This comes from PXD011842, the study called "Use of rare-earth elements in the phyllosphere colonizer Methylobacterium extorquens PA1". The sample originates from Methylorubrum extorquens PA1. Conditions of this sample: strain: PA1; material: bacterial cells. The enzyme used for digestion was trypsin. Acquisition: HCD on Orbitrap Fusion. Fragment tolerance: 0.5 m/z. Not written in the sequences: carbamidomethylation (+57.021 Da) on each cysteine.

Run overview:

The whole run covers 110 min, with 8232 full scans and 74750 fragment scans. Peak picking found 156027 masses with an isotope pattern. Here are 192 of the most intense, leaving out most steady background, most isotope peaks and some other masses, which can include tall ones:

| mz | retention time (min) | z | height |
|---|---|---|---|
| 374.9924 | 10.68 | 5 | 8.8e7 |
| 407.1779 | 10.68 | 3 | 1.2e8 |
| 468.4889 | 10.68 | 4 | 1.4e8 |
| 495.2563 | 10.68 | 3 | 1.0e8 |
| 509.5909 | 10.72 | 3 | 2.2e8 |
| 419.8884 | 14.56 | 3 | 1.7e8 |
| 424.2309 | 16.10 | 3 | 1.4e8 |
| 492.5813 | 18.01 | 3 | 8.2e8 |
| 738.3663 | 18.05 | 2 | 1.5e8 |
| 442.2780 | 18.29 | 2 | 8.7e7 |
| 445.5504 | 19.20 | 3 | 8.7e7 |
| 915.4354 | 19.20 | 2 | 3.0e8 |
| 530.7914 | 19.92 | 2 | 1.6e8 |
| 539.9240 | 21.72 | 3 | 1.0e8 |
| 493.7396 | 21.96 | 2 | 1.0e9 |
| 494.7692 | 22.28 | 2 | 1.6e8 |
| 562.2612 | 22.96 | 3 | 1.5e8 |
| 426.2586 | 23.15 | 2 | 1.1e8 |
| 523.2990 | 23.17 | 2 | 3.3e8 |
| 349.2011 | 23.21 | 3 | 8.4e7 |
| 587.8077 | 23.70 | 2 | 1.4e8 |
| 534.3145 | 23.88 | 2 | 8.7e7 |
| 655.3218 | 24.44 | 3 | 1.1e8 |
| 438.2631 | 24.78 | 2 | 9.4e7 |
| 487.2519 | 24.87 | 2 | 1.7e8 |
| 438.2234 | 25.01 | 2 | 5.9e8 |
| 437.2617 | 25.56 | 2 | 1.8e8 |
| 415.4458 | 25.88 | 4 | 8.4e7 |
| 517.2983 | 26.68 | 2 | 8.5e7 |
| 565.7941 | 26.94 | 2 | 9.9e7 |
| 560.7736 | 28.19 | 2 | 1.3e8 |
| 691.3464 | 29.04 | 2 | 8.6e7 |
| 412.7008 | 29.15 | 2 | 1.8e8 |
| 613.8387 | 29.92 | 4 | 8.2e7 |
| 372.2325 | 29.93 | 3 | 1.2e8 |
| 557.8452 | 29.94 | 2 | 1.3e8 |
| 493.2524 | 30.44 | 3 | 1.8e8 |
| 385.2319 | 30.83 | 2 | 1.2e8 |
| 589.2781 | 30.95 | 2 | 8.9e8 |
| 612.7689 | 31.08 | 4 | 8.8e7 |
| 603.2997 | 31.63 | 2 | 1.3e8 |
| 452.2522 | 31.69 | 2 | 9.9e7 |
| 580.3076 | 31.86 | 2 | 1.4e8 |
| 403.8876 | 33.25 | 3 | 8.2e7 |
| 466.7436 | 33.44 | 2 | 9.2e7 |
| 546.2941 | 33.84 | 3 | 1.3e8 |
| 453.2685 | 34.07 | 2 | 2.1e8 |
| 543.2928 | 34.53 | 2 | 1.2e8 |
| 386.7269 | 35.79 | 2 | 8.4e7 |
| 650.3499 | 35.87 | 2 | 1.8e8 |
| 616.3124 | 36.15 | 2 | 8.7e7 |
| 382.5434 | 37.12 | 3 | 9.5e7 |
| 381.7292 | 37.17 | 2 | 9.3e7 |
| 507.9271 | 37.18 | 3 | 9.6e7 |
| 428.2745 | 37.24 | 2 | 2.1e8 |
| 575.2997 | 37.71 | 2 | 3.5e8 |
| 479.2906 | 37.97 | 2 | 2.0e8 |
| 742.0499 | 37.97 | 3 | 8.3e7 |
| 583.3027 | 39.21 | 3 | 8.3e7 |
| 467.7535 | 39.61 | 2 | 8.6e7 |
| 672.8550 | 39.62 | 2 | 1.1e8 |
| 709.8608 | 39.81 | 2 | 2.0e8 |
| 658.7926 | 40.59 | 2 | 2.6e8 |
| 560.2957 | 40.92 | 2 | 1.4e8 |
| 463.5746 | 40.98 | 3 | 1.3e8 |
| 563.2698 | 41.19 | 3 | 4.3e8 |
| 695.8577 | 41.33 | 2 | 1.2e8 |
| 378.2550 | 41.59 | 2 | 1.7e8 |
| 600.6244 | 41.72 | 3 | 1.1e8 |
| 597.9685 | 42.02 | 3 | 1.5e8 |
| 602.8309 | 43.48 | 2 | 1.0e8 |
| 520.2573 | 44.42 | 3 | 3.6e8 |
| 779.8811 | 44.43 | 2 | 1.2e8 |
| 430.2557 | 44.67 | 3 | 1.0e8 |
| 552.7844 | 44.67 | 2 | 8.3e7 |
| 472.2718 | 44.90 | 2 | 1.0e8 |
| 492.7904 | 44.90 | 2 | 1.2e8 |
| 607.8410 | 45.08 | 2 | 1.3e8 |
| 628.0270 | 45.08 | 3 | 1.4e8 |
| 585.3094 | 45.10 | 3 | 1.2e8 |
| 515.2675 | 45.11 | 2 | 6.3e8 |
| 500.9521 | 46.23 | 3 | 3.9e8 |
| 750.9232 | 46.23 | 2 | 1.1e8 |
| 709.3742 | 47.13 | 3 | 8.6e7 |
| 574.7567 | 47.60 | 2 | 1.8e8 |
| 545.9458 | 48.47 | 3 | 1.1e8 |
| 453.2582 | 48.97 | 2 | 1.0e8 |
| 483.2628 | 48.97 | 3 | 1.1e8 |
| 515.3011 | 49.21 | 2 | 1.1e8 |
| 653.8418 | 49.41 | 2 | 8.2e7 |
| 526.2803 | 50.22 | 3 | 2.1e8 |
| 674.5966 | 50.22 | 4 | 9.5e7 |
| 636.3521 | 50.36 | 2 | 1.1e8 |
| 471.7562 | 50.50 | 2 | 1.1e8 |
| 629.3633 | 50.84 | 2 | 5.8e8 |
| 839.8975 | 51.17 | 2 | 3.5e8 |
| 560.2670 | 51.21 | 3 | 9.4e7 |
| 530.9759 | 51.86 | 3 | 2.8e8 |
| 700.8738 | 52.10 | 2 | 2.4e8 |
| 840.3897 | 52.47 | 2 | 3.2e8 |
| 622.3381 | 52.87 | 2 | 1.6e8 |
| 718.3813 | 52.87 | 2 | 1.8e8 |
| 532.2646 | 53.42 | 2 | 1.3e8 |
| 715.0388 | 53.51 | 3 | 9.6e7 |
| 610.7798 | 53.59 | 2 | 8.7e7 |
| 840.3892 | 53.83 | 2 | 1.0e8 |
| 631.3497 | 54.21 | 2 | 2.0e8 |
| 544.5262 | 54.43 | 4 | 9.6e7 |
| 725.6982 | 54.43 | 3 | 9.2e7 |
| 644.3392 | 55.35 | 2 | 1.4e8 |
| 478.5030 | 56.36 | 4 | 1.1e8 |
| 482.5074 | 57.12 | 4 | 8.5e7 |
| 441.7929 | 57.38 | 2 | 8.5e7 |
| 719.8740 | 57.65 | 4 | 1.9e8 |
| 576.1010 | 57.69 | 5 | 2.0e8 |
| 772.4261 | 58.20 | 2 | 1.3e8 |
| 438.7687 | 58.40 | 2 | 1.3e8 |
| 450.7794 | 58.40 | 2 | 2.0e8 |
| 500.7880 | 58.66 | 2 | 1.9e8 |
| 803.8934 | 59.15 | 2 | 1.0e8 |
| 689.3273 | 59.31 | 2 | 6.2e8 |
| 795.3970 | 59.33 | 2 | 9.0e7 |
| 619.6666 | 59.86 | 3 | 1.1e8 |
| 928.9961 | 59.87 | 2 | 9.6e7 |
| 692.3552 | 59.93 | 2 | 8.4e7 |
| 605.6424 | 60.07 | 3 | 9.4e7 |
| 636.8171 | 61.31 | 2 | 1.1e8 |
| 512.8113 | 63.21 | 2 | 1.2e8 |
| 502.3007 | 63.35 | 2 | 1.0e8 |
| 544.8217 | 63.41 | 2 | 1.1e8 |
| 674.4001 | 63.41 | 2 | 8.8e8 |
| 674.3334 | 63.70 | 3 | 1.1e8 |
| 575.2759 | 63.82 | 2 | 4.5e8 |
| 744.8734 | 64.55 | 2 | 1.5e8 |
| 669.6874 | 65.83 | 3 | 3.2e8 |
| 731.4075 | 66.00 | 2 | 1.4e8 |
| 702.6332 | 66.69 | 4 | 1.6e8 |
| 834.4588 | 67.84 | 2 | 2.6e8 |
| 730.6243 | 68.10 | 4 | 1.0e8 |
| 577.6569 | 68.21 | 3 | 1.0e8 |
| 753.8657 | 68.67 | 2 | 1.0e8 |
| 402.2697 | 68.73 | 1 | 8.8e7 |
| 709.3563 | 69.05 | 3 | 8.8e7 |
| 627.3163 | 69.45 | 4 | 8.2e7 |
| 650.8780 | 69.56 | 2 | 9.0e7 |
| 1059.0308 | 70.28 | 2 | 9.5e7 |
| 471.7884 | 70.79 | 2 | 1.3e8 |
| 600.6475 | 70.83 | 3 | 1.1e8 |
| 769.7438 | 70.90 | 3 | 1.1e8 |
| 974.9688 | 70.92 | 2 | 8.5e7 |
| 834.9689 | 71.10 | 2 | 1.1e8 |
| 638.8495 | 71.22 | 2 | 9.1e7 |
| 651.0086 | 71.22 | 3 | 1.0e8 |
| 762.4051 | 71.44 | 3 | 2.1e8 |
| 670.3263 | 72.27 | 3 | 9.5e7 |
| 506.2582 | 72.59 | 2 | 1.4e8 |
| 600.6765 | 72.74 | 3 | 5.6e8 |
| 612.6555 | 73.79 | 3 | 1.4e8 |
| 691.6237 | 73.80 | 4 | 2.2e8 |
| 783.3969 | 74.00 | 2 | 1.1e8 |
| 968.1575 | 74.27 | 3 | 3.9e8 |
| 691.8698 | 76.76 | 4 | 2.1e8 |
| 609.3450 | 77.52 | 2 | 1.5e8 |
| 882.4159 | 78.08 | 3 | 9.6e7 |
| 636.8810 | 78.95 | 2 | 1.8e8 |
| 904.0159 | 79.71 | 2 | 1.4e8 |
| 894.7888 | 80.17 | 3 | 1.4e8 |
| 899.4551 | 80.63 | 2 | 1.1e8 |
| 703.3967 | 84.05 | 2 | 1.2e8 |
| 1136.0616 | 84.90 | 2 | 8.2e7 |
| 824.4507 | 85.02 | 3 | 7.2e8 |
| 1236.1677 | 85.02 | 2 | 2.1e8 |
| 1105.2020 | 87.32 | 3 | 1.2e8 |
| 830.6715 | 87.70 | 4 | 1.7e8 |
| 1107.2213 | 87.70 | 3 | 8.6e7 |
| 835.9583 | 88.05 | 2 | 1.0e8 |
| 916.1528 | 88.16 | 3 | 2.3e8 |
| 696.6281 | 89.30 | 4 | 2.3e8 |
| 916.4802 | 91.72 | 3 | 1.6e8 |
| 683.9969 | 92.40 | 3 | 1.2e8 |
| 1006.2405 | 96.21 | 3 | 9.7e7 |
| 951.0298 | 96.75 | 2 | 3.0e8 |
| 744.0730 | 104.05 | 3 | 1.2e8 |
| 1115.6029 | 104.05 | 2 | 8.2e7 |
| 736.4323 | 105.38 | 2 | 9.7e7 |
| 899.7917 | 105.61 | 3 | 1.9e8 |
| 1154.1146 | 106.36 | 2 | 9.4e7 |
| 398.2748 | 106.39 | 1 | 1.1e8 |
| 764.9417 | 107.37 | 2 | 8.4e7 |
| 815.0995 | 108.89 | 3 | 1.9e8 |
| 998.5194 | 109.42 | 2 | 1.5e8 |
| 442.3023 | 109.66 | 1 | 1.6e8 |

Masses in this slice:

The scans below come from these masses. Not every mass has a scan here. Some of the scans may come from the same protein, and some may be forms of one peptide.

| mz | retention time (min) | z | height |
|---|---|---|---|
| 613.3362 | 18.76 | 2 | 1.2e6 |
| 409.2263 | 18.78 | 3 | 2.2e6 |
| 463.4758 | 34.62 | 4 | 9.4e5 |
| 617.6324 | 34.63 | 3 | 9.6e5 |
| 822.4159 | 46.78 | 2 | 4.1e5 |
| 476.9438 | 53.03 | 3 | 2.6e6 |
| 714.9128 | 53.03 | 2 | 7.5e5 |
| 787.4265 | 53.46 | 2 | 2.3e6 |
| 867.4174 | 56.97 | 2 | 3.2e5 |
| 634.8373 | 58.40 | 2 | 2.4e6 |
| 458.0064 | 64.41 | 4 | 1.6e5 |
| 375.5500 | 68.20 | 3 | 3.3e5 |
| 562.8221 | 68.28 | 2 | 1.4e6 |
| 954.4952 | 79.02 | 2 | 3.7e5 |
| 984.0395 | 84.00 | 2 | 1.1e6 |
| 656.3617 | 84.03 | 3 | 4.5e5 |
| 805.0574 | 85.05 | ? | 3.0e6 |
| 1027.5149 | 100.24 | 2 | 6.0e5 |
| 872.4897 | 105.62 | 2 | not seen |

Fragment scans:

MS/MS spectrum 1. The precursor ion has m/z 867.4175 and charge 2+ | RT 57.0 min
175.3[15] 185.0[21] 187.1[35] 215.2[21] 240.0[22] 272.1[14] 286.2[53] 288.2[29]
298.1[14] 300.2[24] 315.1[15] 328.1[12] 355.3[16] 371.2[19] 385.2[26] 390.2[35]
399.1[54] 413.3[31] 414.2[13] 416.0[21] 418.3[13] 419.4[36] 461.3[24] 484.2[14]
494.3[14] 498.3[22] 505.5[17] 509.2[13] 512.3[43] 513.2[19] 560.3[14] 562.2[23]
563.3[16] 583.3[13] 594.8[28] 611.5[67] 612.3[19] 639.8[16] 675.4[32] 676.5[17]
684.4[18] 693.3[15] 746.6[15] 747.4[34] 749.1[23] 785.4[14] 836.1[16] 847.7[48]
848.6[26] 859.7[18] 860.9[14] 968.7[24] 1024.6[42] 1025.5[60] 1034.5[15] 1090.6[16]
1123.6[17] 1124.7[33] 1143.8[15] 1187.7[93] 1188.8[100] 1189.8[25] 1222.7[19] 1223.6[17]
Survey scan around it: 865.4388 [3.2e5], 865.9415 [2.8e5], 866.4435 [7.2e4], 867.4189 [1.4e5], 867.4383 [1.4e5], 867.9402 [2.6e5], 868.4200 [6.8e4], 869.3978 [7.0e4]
Match: MTGEQPGWTALTGQTR
Est. probability: 0.99
Labelled peaks:
175.3,y(1) +R
461.3,y(4) +GQT
675.4,y(6) +LT
746.6,y(7) +A
847.7,y(8) +T
1090.6,y(10) +GW
1187.7,y(11) +P
419.4,b(4)
215.2,b(2)-H2O
272.1,b(3)-H2O
684.4,b(7)-NH3
676.5,y(6) 13C
848.6,y(8) 13C

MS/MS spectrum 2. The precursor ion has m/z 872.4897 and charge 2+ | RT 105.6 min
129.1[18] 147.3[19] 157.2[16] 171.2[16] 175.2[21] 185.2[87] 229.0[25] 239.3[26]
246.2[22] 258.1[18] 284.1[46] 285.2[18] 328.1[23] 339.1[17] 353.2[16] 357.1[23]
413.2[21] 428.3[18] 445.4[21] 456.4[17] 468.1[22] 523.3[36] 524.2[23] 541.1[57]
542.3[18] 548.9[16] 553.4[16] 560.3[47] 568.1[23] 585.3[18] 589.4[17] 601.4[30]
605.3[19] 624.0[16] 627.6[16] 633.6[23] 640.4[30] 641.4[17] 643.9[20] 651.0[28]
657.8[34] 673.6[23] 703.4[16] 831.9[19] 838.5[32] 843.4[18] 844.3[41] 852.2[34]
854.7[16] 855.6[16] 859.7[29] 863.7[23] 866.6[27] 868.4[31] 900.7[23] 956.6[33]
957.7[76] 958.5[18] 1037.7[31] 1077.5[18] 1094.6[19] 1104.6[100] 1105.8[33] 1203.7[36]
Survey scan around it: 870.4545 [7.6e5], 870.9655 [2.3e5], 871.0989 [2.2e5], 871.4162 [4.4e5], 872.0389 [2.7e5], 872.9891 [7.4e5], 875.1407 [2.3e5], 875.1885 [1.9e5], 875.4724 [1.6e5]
Match: LAVEQVFGNLIDNALK
Est. probability: 0.99
Labelled peaks:
147.3,y(1) +K
445.4,y(4) +NAL
560.3,y(5) +D
673.6,y(6) +I
900.7,y(8) +NL
957.7,y(9) +G
1104.6,y(10) +F
1203.7,y(11) +V
185.2,b(2) +LA
284.1,b(3) +V
413.2,b(4) +E
541.1,b(5) +Q
640.4,b(6) +V
844.3,b(8) +FG
129.1,y(1)-H2O
428.3,y(4)-NH3
542.3,y(5)-H2O
523.3,b(5)-H2O
157.2,a(2)
863.7,precursor-H2O 2+
1105.8,y(10) 13C

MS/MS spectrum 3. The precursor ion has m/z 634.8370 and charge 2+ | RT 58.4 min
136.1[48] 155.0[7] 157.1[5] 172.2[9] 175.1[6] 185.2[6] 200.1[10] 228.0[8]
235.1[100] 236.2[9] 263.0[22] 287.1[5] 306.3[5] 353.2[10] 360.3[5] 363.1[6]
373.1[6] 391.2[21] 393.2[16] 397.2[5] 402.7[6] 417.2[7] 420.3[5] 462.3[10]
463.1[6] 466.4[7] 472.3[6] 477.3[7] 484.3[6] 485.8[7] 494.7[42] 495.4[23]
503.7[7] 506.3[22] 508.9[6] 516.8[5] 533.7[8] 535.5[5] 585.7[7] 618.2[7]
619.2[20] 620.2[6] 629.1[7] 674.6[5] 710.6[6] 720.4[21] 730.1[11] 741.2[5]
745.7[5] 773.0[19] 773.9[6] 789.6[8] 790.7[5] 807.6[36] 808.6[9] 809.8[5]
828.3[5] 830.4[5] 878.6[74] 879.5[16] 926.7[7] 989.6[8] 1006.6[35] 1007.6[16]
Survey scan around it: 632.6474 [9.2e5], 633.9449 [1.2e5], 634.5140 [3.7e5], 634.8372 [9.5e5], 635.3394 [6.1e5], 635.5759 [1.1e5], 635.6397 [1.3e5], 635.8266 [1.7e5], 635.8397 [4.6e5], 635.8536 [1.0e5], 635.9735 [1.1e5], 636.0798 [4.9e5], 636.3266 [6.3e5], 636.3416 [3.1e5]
Match: YVQASTILSMR
Est. probability: 0.99
Labelled peaks:
175.1,y(1) +R
306.3,y(2) +M
393.2,y(3) +S
506.3,y(4) +L
619.2,y(5) +I
720.4,y(6) +T
807.6,y(7) +S
878.6,y(8) +A
1006.6,y(9) +Q
263.0,b(2) +YV
391.2,b(3) +Q
462.3,b(4) +A
157.1,y(1)-H2O
789.6,y(7)-H2O
373.1,b(3)-H2O
235.1,a(2)
620.2,y(5) 13C
808.6,y(7) 13C
879.5,y(8) 13C
1007.6,y(9) 13C

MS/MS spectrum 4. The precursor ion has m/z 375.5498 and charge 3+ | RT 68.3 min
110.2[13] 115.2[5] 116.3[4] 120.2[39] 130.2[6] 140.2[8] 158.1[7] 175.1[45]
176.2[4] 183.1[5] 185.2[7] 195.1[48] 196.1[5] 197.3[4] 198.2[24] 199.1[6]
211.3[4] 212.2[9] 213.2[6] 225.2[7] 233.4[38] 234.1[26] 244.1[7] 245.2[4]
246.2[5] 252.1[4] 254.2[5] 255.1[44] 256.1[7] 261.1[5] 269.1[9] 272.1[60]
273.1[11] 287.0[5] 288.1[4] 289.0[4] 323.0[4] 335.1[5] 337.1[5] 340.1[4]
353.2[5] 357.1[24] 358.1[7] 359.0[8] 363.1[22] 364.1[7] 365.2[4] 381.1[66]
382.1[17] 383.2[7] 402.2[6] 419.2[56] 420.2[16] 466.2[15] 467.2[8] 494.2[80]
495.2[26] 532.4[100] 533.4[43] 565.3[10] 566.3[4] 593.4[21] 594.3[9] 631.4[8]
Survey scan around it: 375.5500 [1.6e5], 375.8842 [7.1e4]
Match: HGWLVLFPR
Est. probability: 0.99
Labelled peaks:
175.1,y(1) +R
272.1,y(2) +P
419.2,y(3) +F
532.4,y(4) +L
631.4,y(5) +V
195.1,b(2) +HG
381.1,b(3) +W
593.4,b(5) +LV
158.1,y(1)-NH3
254.2,y(2)-H2O
255.1,y(2)-NH3
402.2,y(3)-NH3
363.1,b(3)-H2O
353.2,a(3)
466.2,y(7) 2+ or a(4)
494.2,b(4) or y(8) 2+
120.2,imm F
364.1,b(3)-H2O 13C
382.1,b(3) 13C
420.2,y(3) 13C
533.4,y(4) 13C
594.3,b(5) 13C

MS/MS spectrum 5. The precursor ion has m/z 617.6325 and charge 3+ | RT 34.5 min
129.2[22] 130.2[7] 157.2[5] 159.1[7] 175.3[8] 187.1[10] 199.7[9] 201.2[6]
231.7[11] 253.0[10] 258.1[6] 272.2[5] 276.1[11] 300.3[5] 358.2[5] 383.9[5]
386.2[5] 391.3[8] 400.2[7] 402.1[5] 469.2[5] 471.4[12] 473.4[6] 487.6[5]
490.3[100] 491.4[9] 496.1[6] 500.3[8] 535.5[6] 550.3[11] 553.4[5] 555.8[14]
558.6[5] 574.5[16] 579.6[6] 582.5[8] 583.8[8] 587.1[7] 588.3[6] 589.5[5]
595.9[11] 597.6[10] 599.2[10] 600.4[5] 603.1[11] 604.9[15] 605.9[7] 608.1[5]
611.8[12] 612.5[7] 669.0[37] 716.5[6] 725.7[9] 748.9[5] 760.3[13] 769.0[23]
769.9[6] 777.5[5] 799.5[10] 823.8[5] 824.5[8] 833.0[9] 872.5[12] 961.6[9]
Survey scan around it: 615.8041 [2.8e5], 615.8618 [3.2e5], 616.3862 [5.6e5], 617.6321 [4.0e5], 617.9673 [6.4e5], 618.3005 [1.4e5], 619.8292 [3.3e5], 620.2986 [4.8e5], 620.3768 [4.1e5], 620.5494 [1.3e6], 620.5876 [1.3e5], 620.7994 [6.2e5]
Match: DAQSLKNDPAFSDMRR
Est. probability: 0.99
Labelled peaks:
175.3,y(1) +R
231.7,y(3) 2+ +MR
490.3,y(8) 2+
604.9,y(10) 2+ +ND
669.0,y(11) 2+ +K
725.7,y(12) 2+ +L
769.0,y(13) 2+ +S
833.0,y(14) 2+ +Q
555.8,y(14) 3+
187.1,b(2) +DA
402.1,b(4) +QS
872.5,b(8)
595.9,y(10)-H2O 2+
159.1,a(2)
611.8,precursor-H2O 3+

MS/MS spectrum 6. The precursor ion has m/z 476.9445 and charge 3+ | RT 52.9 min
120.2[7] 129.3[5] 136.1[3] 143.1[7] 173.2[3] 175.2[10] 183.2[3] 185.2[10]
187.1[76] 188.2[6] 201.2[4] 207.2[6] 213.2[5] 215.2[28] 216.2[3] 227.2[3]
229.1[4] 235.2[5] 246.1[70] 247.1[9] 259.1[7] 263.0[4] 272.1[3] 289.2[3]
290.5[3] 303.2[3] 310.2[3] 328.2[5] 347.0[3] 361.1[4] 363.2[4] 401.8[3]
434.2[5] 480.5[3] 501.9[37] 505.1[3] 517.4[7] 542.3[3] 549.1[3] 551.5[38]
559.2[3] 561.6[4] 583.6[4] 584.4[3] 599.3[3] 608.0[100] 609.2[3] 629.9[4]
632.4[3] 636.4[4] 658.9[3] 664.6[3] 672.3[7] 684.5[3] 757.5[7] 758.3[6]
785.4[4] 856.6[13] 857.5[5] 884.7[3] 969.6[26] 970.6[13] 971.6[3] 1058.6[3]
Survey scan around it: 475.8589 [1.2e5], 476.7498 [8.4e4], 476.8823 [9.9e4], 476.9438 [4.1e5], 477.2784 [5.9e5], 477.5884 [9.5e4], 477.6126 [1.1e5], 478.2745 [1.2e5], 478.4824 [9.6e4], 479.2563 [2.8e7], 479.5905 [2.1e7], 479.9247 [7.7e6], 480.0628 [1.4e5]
Match: TLLVTVIGDRDAR
Est. probability: 0.99
Labelled peaks:
175.2,y(1) +R
246.1,y(2) +A
361.1,y(3) +D
517.4,y(4) +R
632.4,y(5) +D
401.8,y(7) 2+ +IG
501.9,y(9) 2+ +TV
551.5,y(10) 2+ +V
608.0,y(11) 2+ +L
664.6,y(12) 2+ +L
215.2,b(2) +TL
328.2,b(3) +L
229.1,y(2)-NH3
785.4,y(7)-NH3
187.1,a(2)

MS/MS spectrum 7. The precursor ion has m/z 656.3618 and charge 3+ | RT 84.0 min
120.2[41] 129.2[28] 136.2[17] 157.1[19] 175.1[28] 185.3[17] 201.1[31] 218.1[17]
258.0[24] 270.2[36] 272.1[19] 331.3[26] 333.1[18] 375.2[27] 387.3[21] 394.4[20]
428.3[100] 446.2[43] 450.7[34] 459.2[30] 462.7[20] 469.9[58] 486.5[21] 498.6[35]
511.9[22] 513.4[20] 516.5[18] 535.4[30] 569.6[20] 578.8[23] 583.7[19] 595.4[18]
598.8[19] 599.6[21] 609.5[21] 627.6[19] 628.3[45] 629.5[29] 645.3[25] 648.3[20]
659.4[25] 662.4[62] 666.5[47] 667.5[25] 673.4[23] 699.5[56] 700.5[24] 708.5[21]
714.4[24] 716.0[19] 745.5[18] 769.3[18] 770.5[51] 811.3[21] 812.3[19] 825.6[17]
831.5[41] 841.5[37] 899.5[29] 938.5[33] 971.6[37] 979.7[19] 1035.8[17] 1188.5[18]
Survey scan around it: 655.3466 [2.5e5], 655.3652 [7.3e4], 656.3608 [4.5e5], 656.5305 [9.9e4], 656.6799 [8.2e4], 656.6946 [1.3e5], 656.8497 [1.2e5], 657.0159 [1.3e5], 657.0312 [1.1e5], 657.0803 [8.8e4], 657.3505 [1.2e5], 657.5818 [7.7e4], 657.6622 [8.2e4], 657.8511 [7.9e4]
Match: VSLDTLLTVSPAAAAEPPSK
Est. probability: 0.99
Labelled peaks:
331.3,y(3) +PSK
428.3,y(4) +P
628.3,y(6) +AE
699.5,y(7) +A
770.5,y(8) +A
841.5,y(9) +A
938.5,y(10) +P
469.9,y(10) 2+
513.4,y(11) 2+ +S
599.6,b(12) 2+
129.2,y(1)-H2O
387.3,a(4)
825.6,b(8)-H2O or y(17)-H2O 2+
700.5,y(7) 13C

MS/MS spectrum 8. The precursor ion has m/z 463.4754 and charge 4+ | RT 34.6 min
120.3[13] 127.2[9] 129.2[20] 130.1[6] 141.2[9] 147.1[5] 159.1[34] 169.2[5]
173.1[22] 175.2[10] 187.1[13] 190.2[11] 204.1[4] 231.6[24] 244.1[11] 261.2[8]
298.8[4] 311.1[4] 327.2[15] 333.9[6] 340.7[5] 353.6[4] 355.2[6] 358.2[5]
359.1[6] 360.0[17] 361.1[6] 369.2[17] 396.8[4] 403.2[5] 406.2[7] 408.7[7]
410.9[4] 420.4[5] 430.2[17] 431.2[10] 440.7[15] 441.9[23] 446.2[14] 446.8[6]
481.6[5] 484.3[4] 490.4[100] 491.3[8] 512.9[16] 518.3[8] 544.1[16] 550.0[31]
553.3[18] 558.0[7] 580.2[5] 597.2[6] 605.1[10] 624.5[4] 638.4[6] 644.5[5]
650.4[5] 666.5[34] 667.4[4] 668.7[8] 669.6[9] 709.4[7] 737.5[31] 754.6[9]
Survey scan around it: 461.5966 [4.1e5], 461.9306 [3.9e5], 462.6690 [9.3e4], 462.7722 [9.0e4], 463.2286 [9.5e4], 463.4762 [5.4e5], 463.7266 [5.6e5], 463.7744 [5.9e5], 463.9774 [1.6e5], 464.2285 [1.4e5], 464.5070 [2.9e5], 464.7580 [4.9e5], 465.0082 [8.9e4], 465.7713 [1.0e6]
The same neutral mass as scan 5, at another charge and at about the same time. Recurring here: scan 5's b(2), y(1), y(3) 2+, y(8) 2+ and y(10) 2+.
Match: DAQSLKNDPAFSDMRR
Est. probability: 0.99
Labelled peaks:
175.2,y(1) +R
231.6,y(3) 2+ +MR
441.9,y(7) 2+
490.4,y(8) 2+ +P
605.1,y(10) 2+ +ND
187.1,b(2) +DA
169.2,b(2)-H2O
159.1,a(2)
120.3,imm F

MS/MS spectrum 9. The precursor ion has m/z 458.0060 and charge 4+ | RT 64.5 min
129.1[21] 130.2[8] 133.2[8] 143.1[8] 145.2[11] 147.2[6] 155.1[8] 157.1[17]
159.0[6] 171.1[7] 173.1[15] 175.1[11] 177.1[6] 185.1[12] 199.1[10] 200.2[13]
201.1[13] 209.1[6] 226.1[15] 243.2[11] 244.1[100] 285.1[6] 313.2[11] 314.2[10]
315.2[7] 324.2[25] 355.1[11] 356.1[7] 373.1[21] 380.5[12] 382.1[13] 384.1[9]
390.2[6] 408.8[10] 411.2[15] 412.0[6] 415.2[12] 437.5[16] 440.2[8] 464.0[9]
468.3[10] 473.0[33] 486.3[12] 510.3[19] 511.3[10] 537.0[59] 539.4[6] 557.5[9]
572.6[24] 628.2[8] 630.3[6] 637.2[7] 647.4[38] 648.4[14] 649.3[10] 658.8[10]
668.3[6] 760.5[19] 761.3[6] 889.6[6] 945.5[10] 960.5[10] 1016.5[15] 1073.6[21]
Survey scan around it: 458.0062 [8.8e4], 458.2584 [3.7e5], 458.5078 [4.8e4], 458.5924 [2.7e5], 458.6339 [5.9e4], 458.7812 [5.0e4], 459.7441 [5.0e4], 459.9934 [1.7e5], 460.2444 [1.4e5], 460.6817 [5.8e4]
Match: TAAEIAEAGAALIHVHVR
Est. probability: 0.99
Labelled peaks:
175.1,y(1) +R
411.2,y(3) +HV
510.3,y(4) +V
647.4,y(5) +H
324.2,y(5) 2+
760.5,y(6) +I
437.5,y(7) 2+ +L
473.0,y(8) 2+ +A
537.0,y(10) 2+ +GA
572.6,y(11) 2+ +A
382.1,y(11) 3+
637.2,y(12) 2+ +E
173.1,b(2) +TA
244.1,b(3) +A
373.1,b(4) +E
486.3,b(5) +I
157.1,y(1)-H2O
630.3,y(5)-NH3
155.1,b(2)-H2O
226.1,b(3)-H2O
355.1,b(4)-H2O
468.3,b(5)-H2O
539.4,b(6)-H2O
668.3,b(7)-H2O
648.4,y(5) 13C
761.3,y(6) 13C

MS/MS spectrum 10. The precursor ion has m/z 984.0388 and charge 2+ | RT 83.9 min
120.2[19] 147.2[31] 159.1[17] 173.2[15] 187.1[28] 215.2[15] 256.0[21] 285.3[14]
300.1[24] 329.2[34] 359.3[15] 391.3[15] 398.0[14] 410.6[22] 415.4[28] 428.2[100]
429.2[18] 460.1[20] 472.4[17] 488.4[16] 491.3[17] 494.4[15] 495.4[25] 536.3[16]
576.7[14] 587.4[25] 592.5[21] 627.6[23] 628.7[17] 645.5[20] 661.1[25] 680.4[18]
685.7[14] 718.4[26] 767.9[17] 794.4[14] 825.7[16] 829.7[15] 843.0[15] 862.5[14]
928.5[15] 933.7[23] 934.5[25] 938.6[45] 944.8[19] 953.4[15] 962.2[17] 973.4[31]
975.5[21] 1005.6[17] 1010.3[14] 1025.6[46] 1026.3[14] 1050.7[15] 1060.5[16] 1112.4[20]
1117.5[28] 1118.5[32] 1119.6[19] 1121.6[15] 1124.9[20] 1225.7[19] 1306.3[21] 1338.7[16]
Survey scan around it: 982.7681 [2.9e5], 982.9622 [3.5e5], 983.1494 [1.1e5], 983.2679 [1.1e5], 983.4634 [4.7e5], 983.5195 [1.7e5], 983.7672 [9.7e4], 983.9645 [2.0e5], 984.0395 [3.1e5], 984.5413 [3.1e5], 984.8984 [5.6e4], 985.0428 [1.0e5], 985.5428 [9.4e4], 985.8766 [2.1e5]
Match: VSLDTLLTVSPAAAAEPPSK
Est. probability: 0.99
Labelled peaks:
147.2,y(1) +K
428.2,y(4) +PPS
938.6,y(10)
1025.6,y(11) +S
1124.9,y(12) +V
1225.7,y(13) +T
1338.7,y(14) +L
934.5,y(19) 2+
187.1,b(2) +VS
300.1,b(3) +L
415.4,b(4) +D
159.1,a(2)
488.4,a(5)
825.7,b(8)-H2O or y(17)-H2O 2+
429.2,y(4) 13C

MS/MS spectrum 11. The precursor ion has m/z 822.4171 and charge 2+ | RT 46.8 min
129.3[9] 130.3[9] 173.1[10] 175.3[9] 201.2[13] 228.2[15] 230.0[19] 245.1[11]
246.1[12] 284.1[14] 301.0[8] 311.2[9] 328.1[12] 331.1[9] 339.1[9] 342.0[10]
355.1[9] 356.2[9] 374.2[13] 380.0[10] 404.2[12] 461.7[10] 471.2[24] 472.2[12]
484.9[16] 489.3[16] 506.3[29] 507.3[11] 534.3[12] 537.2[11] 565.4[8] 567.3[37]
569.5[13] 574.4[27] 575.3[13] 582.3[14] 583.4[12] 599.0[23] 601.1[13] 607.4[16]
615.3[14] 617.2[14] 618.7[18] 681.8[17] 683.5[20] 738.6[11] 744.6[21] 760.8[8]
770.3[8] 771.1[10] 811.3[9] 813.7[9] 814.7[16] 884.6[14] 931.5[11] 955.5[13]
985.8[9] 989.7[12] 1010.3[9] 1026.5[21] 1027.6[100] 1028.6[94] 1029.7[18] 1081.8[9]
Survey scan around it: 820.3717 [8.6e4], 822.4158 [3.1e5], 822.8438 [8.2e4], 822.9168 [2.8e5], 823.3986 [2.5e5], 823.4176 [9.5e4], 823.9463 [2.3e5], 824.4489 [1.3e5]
Match: SGTQDQPGEGIGLASVK
Est. probability: 0.99
Labelled peaks:
404.2,y(4)
574.4,y(6) +GL
744.6,y(8) +GI
1027.6,y(11) +PGE
374.2,b(4)
489.3,b(5) +D
617.2,b(6) +Q
471.2,b(5)-H2O
228.2,b(3)-H2O or y(2)-H2O
246.1,b(3) or y(2)
813.7,precursor-H2O 2+
575.3,y(6) 13C

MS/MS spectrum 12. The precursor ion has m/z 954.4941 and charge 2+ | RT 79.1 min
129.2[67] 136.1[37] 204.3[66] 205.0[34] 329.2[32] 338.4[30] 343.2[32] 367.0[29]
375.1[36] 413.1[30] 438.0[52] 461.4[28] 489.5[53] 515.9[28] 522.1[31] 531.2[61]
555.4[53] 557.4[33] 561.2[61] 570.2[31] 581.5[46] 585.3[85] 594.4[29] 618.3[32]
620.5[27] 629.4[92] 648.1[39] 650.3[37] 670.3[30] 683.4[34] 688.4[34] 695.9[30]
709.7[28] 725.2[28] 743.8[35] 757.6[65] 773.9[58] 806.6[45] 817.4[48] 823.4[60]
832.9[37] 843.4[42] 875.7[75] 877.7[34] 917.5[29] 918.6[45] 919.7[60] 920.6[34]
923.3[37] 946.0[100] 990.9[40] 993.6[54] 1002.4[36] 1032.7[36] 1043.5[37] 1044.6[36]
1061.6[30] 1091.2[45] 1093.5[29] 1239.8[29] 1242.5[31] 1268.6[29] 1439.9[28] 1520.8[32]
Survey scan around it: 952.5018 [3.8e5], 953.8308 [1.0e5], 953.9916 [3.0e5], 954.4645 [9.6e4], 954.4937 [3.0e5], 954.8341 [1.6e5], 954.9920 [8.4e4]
Match: not identified

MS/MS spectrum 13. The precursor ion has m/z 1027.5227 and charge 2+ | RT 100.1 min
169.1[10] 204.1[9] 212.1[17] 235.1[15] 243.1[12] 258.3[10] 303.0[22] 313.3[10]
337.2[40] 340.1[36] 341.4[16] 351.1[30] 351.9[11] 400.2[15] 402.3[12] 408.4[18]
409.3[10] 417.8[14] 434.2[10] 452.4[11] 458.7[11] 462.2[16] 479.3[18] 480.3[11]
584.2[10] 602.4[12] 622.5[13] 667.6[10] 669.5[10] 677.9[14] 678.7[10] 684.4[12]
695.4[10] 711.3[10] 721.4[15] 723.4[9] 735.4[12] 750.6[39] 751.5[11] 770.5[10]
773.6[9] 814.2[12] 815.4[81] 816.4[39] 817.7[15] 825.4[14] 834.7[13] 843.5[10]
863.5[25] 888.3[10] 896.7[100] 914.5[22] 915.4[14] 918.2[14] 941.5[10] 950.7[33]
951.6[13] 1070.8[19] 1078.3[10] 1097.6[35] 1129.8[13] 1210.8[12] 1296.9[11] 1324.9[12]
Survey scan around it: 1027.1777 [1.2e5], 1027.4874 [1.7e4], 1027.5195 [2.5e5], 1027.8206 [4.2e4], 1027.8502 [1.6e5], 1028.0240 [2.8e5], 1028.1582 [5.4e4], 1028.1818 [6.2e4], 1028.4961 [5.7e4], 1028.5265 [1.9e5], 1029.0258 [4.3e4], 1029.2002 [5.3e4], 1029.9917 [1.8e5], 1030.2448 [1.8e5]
Match: DFPNQQNLFSISAIQFGK
Est. probability: 0.99
Labelled peaks:
204.1,y(2) +GK
351.1,y(3) +F
479.3,y(4) +Q
750.6,y(7) +SAI
863.5,y(8) +I
950.7,y(9) +S
1097.6,y(10) +F
1210.8,y(11) +L
1324.9,y(12) +N
896.7,y(16) 2+
602.4,b(5)
584.2,b(5)-H2O
235.1,a(2)
751.5,y(7) 13C
951.6,y(9) 13C

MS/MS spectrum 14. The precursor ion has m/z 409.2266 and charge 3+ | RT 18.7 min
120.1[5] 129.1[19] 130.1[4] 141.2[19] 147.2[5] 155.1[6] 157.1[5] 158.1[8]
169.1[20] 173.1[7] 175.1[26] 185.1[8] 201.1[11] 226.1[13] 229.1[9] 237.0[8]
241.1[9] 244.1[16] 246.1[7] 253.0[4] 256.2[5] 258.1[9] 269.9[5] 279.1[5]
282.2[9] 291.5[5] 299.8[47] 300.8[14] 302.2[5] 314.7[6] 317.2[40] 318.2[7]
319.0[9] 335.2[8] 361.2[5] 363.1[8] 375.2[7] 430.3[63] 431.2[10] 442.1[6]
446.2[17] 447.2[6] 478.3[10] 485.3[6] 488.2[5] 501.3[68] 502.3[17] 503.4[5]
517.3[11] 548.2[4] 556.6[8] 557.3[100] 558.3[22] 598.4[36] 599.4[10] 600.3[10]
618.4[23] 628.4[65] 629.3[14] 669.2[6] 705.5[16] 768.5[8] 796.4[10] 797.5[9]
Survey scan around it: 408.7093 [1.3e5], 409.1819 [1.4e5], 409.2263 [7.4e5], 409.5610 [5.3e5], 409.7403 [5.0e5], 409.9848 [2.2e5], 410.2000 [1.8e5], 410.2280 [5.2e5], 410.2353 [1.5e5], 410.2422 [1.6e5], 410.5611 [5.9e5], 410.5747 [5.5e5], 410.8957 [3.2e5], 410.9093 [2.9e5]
Match: TRPSDAPAIAAR
Est. probability: 0.99
Labelled peaks:
175.1,y(1) +R
246.1,y(2) +A
317.2,y(3) +A
430.3,y(4) +I
501.3,y(5) +A
598.4,y(6) +P
299.8,y(6) 2+
335.2,y(7) 2+ +A
258.1,b(2) +TR
442.1,b(4) +PS
557.3,b(5) +D
628.4,b(6) +A
314.7,b(6) 2+
363.1,b(7) 2+ +P
796.4,b(8) +A
157.1,y(1)-H2O
158.1,y(1)-NH3
229.1,y(2)-NH3
517.3,b(11)-H2O 2+
431.2,y(4) 13C
502.3,y(5) 13C
558.3,b(5) 13C
599.4,y(6) 13C
629.3,b(6) 13C

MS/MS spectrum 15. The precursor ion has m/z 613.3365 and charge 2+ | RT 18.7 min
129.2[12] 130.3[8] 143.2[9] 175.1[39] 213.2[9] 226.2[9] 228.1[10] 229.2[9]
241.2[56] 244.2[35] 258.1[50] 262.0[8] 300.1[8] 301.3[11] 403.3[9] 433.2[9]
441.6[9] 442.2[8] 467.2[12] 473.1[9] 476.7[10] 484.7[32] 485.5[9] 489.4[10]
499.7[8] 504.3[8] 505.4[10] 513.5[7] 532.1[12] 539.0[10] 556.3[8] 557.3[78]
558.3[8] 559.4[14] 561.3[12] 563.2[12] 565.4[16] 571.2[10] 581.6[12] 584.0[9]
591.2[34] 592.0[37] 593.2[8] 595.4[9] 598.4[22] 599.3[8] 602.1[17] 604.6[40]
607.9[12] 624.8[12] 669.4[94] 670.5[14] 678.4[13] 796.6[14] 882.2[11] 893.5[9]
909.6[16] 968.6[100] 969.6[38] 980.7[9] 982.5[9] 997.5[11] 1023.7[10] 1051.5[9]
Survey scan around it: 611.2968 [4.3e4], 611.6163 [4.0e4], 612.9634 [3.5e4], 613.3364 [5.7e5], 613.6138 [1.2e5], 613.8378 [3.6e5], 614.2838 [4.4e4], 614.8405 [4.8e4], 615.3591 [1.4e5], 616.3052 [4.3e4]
The same neutral mass as scan 14, at another charge and at about the same time. The peaks in common include scan 14's b(2), b(4), b(5), b(8), y(1) and y(6).
Match: TRPSDAPAIAAR
Est. probability: 0.99
Labelled peaks:
175.1,y(1) +R
598.4,y(6)
669.4,y(7) +A
968.6,y(10) +PSD
484.7,y(10) 2+
258.1,b(2) +TR
442.2,b(4) +PS
557.3,b(5) +D
796.6,b(8) +APA
909.6,b(9) +I
1051.5,b(11) +AA
300.1,y(3)-NH3
241.2,b(2)-NH3
604.6,precursor-H2O 2+
558.3,b(5) 13C
599.3,y(6) 13C
670.5,y(7) 13C
969.6,y(10) 13C

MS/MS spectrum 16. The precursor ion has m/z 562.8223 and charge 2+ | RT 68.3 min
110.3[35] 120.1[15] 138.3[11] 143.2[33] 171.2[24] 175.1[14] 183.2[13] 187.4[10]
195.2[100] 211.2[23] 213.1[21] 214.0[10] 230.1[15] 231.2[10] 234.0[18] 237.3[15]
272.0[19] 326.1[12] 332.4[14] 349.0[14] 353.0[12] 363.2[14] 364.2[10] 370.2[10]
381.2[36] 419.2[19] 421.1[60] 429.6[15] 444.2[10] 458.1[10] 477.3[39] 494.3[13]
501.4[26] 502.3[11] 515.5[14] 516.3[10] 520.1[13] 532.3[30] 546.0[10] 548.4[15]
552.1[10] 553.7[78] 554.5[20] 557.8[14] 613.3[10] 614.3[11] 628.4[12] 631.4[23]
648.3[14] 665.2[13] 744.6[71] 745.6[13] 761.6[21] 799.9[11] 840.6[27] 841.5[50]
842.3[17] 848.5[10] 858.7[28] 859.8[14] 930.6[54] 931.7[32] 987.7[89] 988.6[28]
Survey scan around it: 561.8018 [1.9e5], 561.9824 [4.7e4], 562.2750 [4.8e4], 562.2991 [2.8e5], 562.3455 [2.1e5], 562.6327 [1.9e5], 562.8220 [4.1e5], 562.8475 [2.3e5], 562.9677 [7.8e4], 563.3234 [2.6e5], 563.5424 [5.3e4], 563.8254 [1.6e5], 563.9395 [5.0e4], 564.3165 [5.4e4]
Same neutral mass as scan 4, at another charge and at about the same time. Shared peaks include scan 4's b(2), b(3), y(1), y(3), y(4) and y(5).
Match: HGWLVLFPR
Est. probability: 0.99
Labelled peaks:
175.1,y(1) +R
419.2,y(3) +FP
532.3,y(4) +L
631.4,y(5) +V
744.6,y(6) +L
930.6,y(7) +W
987.7,y(8) +G
195.2,b(2) +HG
381.2,b(3) +W
363.2,b(3)-H2O
494.3,b(4) or y(8) 2+
553.7,precursor-H2O 2+
120.1,imm F
745.6,y(6) 13C
931.7,y(7) 13C
988.6,y(8) 13C

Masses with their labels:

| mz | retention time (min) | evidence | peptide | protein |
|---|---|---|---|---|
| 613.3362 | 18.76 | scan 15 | TRPSDAPAIAAR | Alpha/beta hydrolase (A0A2N9AND5) |
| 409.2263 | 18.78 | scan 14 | TRPSDAPAIAAR | Alpha/beta hydrolase (A0A2N9AND5) |
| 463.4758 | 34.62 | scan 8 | DAQSLKNDPAFSDMRR | Alpha/beta hydrolase (A0A2N9AND5) |
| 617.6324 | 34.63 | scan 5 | DAQSLKNDPAFSDMRR | Alpha/beta hydrolase (A0A2N9AND5) |
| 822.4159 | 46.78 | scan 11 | SGTQDQPGEGIGLASVK | histidine kinase (A0A2N9AHQ8) |
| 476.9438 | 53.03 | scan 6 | TLLVTVIGDRDAR | Alpha/beta hydrolase (A0A2N9AND5) |
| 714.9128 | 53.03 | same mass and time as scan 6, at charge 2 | TLLVTVIGDRDAR | Alpha/beta hydrolase (A0A2N9AND5) |
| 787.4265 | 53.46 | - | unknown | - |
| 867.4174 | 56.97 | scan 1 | MTGEQPGWTALTGQTR | histidine kinase (A0A2N9AHQ8) |
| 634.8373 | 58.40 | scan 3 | YVQASTILSMR | Orf3 (P71515) |
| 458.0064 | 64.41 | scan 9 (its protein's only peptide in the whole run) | TAAEIAEAGAALIHVHVR | 3-keto-5-aminohexanoate cleavage protein (A0A2N9AVS6) (rests on one peptide) |
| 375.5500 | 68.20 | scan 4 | HGWLVLFPR | Alpha/beta hydrolase (A0A2N9AND5) |
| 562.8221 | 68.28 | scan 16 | HGWLVLFPR | Alpha/beta hydrolase (A0A2N9AND5) |
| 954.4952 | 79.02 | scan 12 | unknown | - |
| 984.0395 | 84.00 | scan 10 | VSLDTLLTVSPAAAAEPPSK | Serine-type D-alanyl-D-alanine carboxypeptidase (A0A2N9AVX1) |
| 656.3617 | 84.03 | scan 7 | VSLDTLLTVSPAAAAEPPSK | Serine-type D-alanyl-D-alanine carboxypeptidase (A0A2N9AVX1) |
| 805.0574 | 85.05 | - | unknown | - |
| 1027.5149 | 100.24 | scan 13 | DFPNQQNLFSISAIQFGK | Serine-type D-alanyl-D-alanine carboxypeptidase (A0A2N9AVX1) |
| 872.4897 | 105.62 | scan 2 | LAVEQVFGNLIDNALK | histidine kinase (A0A2N9AHQ8) |

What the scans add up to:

- Scans 1, 2 and 11: 3 peptides of histidine kinase (TK0001_0306, A0A2N9AHQ8, Methylorubrum extorquens). These scans cover residues 272-287, 502-517 and 565-581 of its 632 residues.
- Scans 4, 5, 6, 8, 14, 15 and 16: 4 peptides of Alpha/beta hydrolase (TK0001_2256, A0A2N9AND5, Methylorubrum extorquens). These scans cover residues 103-111, 118-129, 210-222 and 339-354 of its 380 residues.
- Scans 7, 10 and 13: 2 peptides of Serine-type D-alanyl-D-alanine carboxypeptidase (TK0001_4910, A0A2N9AVX1, Methylorubrum extorquens). These scans cover residues 73-92 and 179-196 of its 501 residues.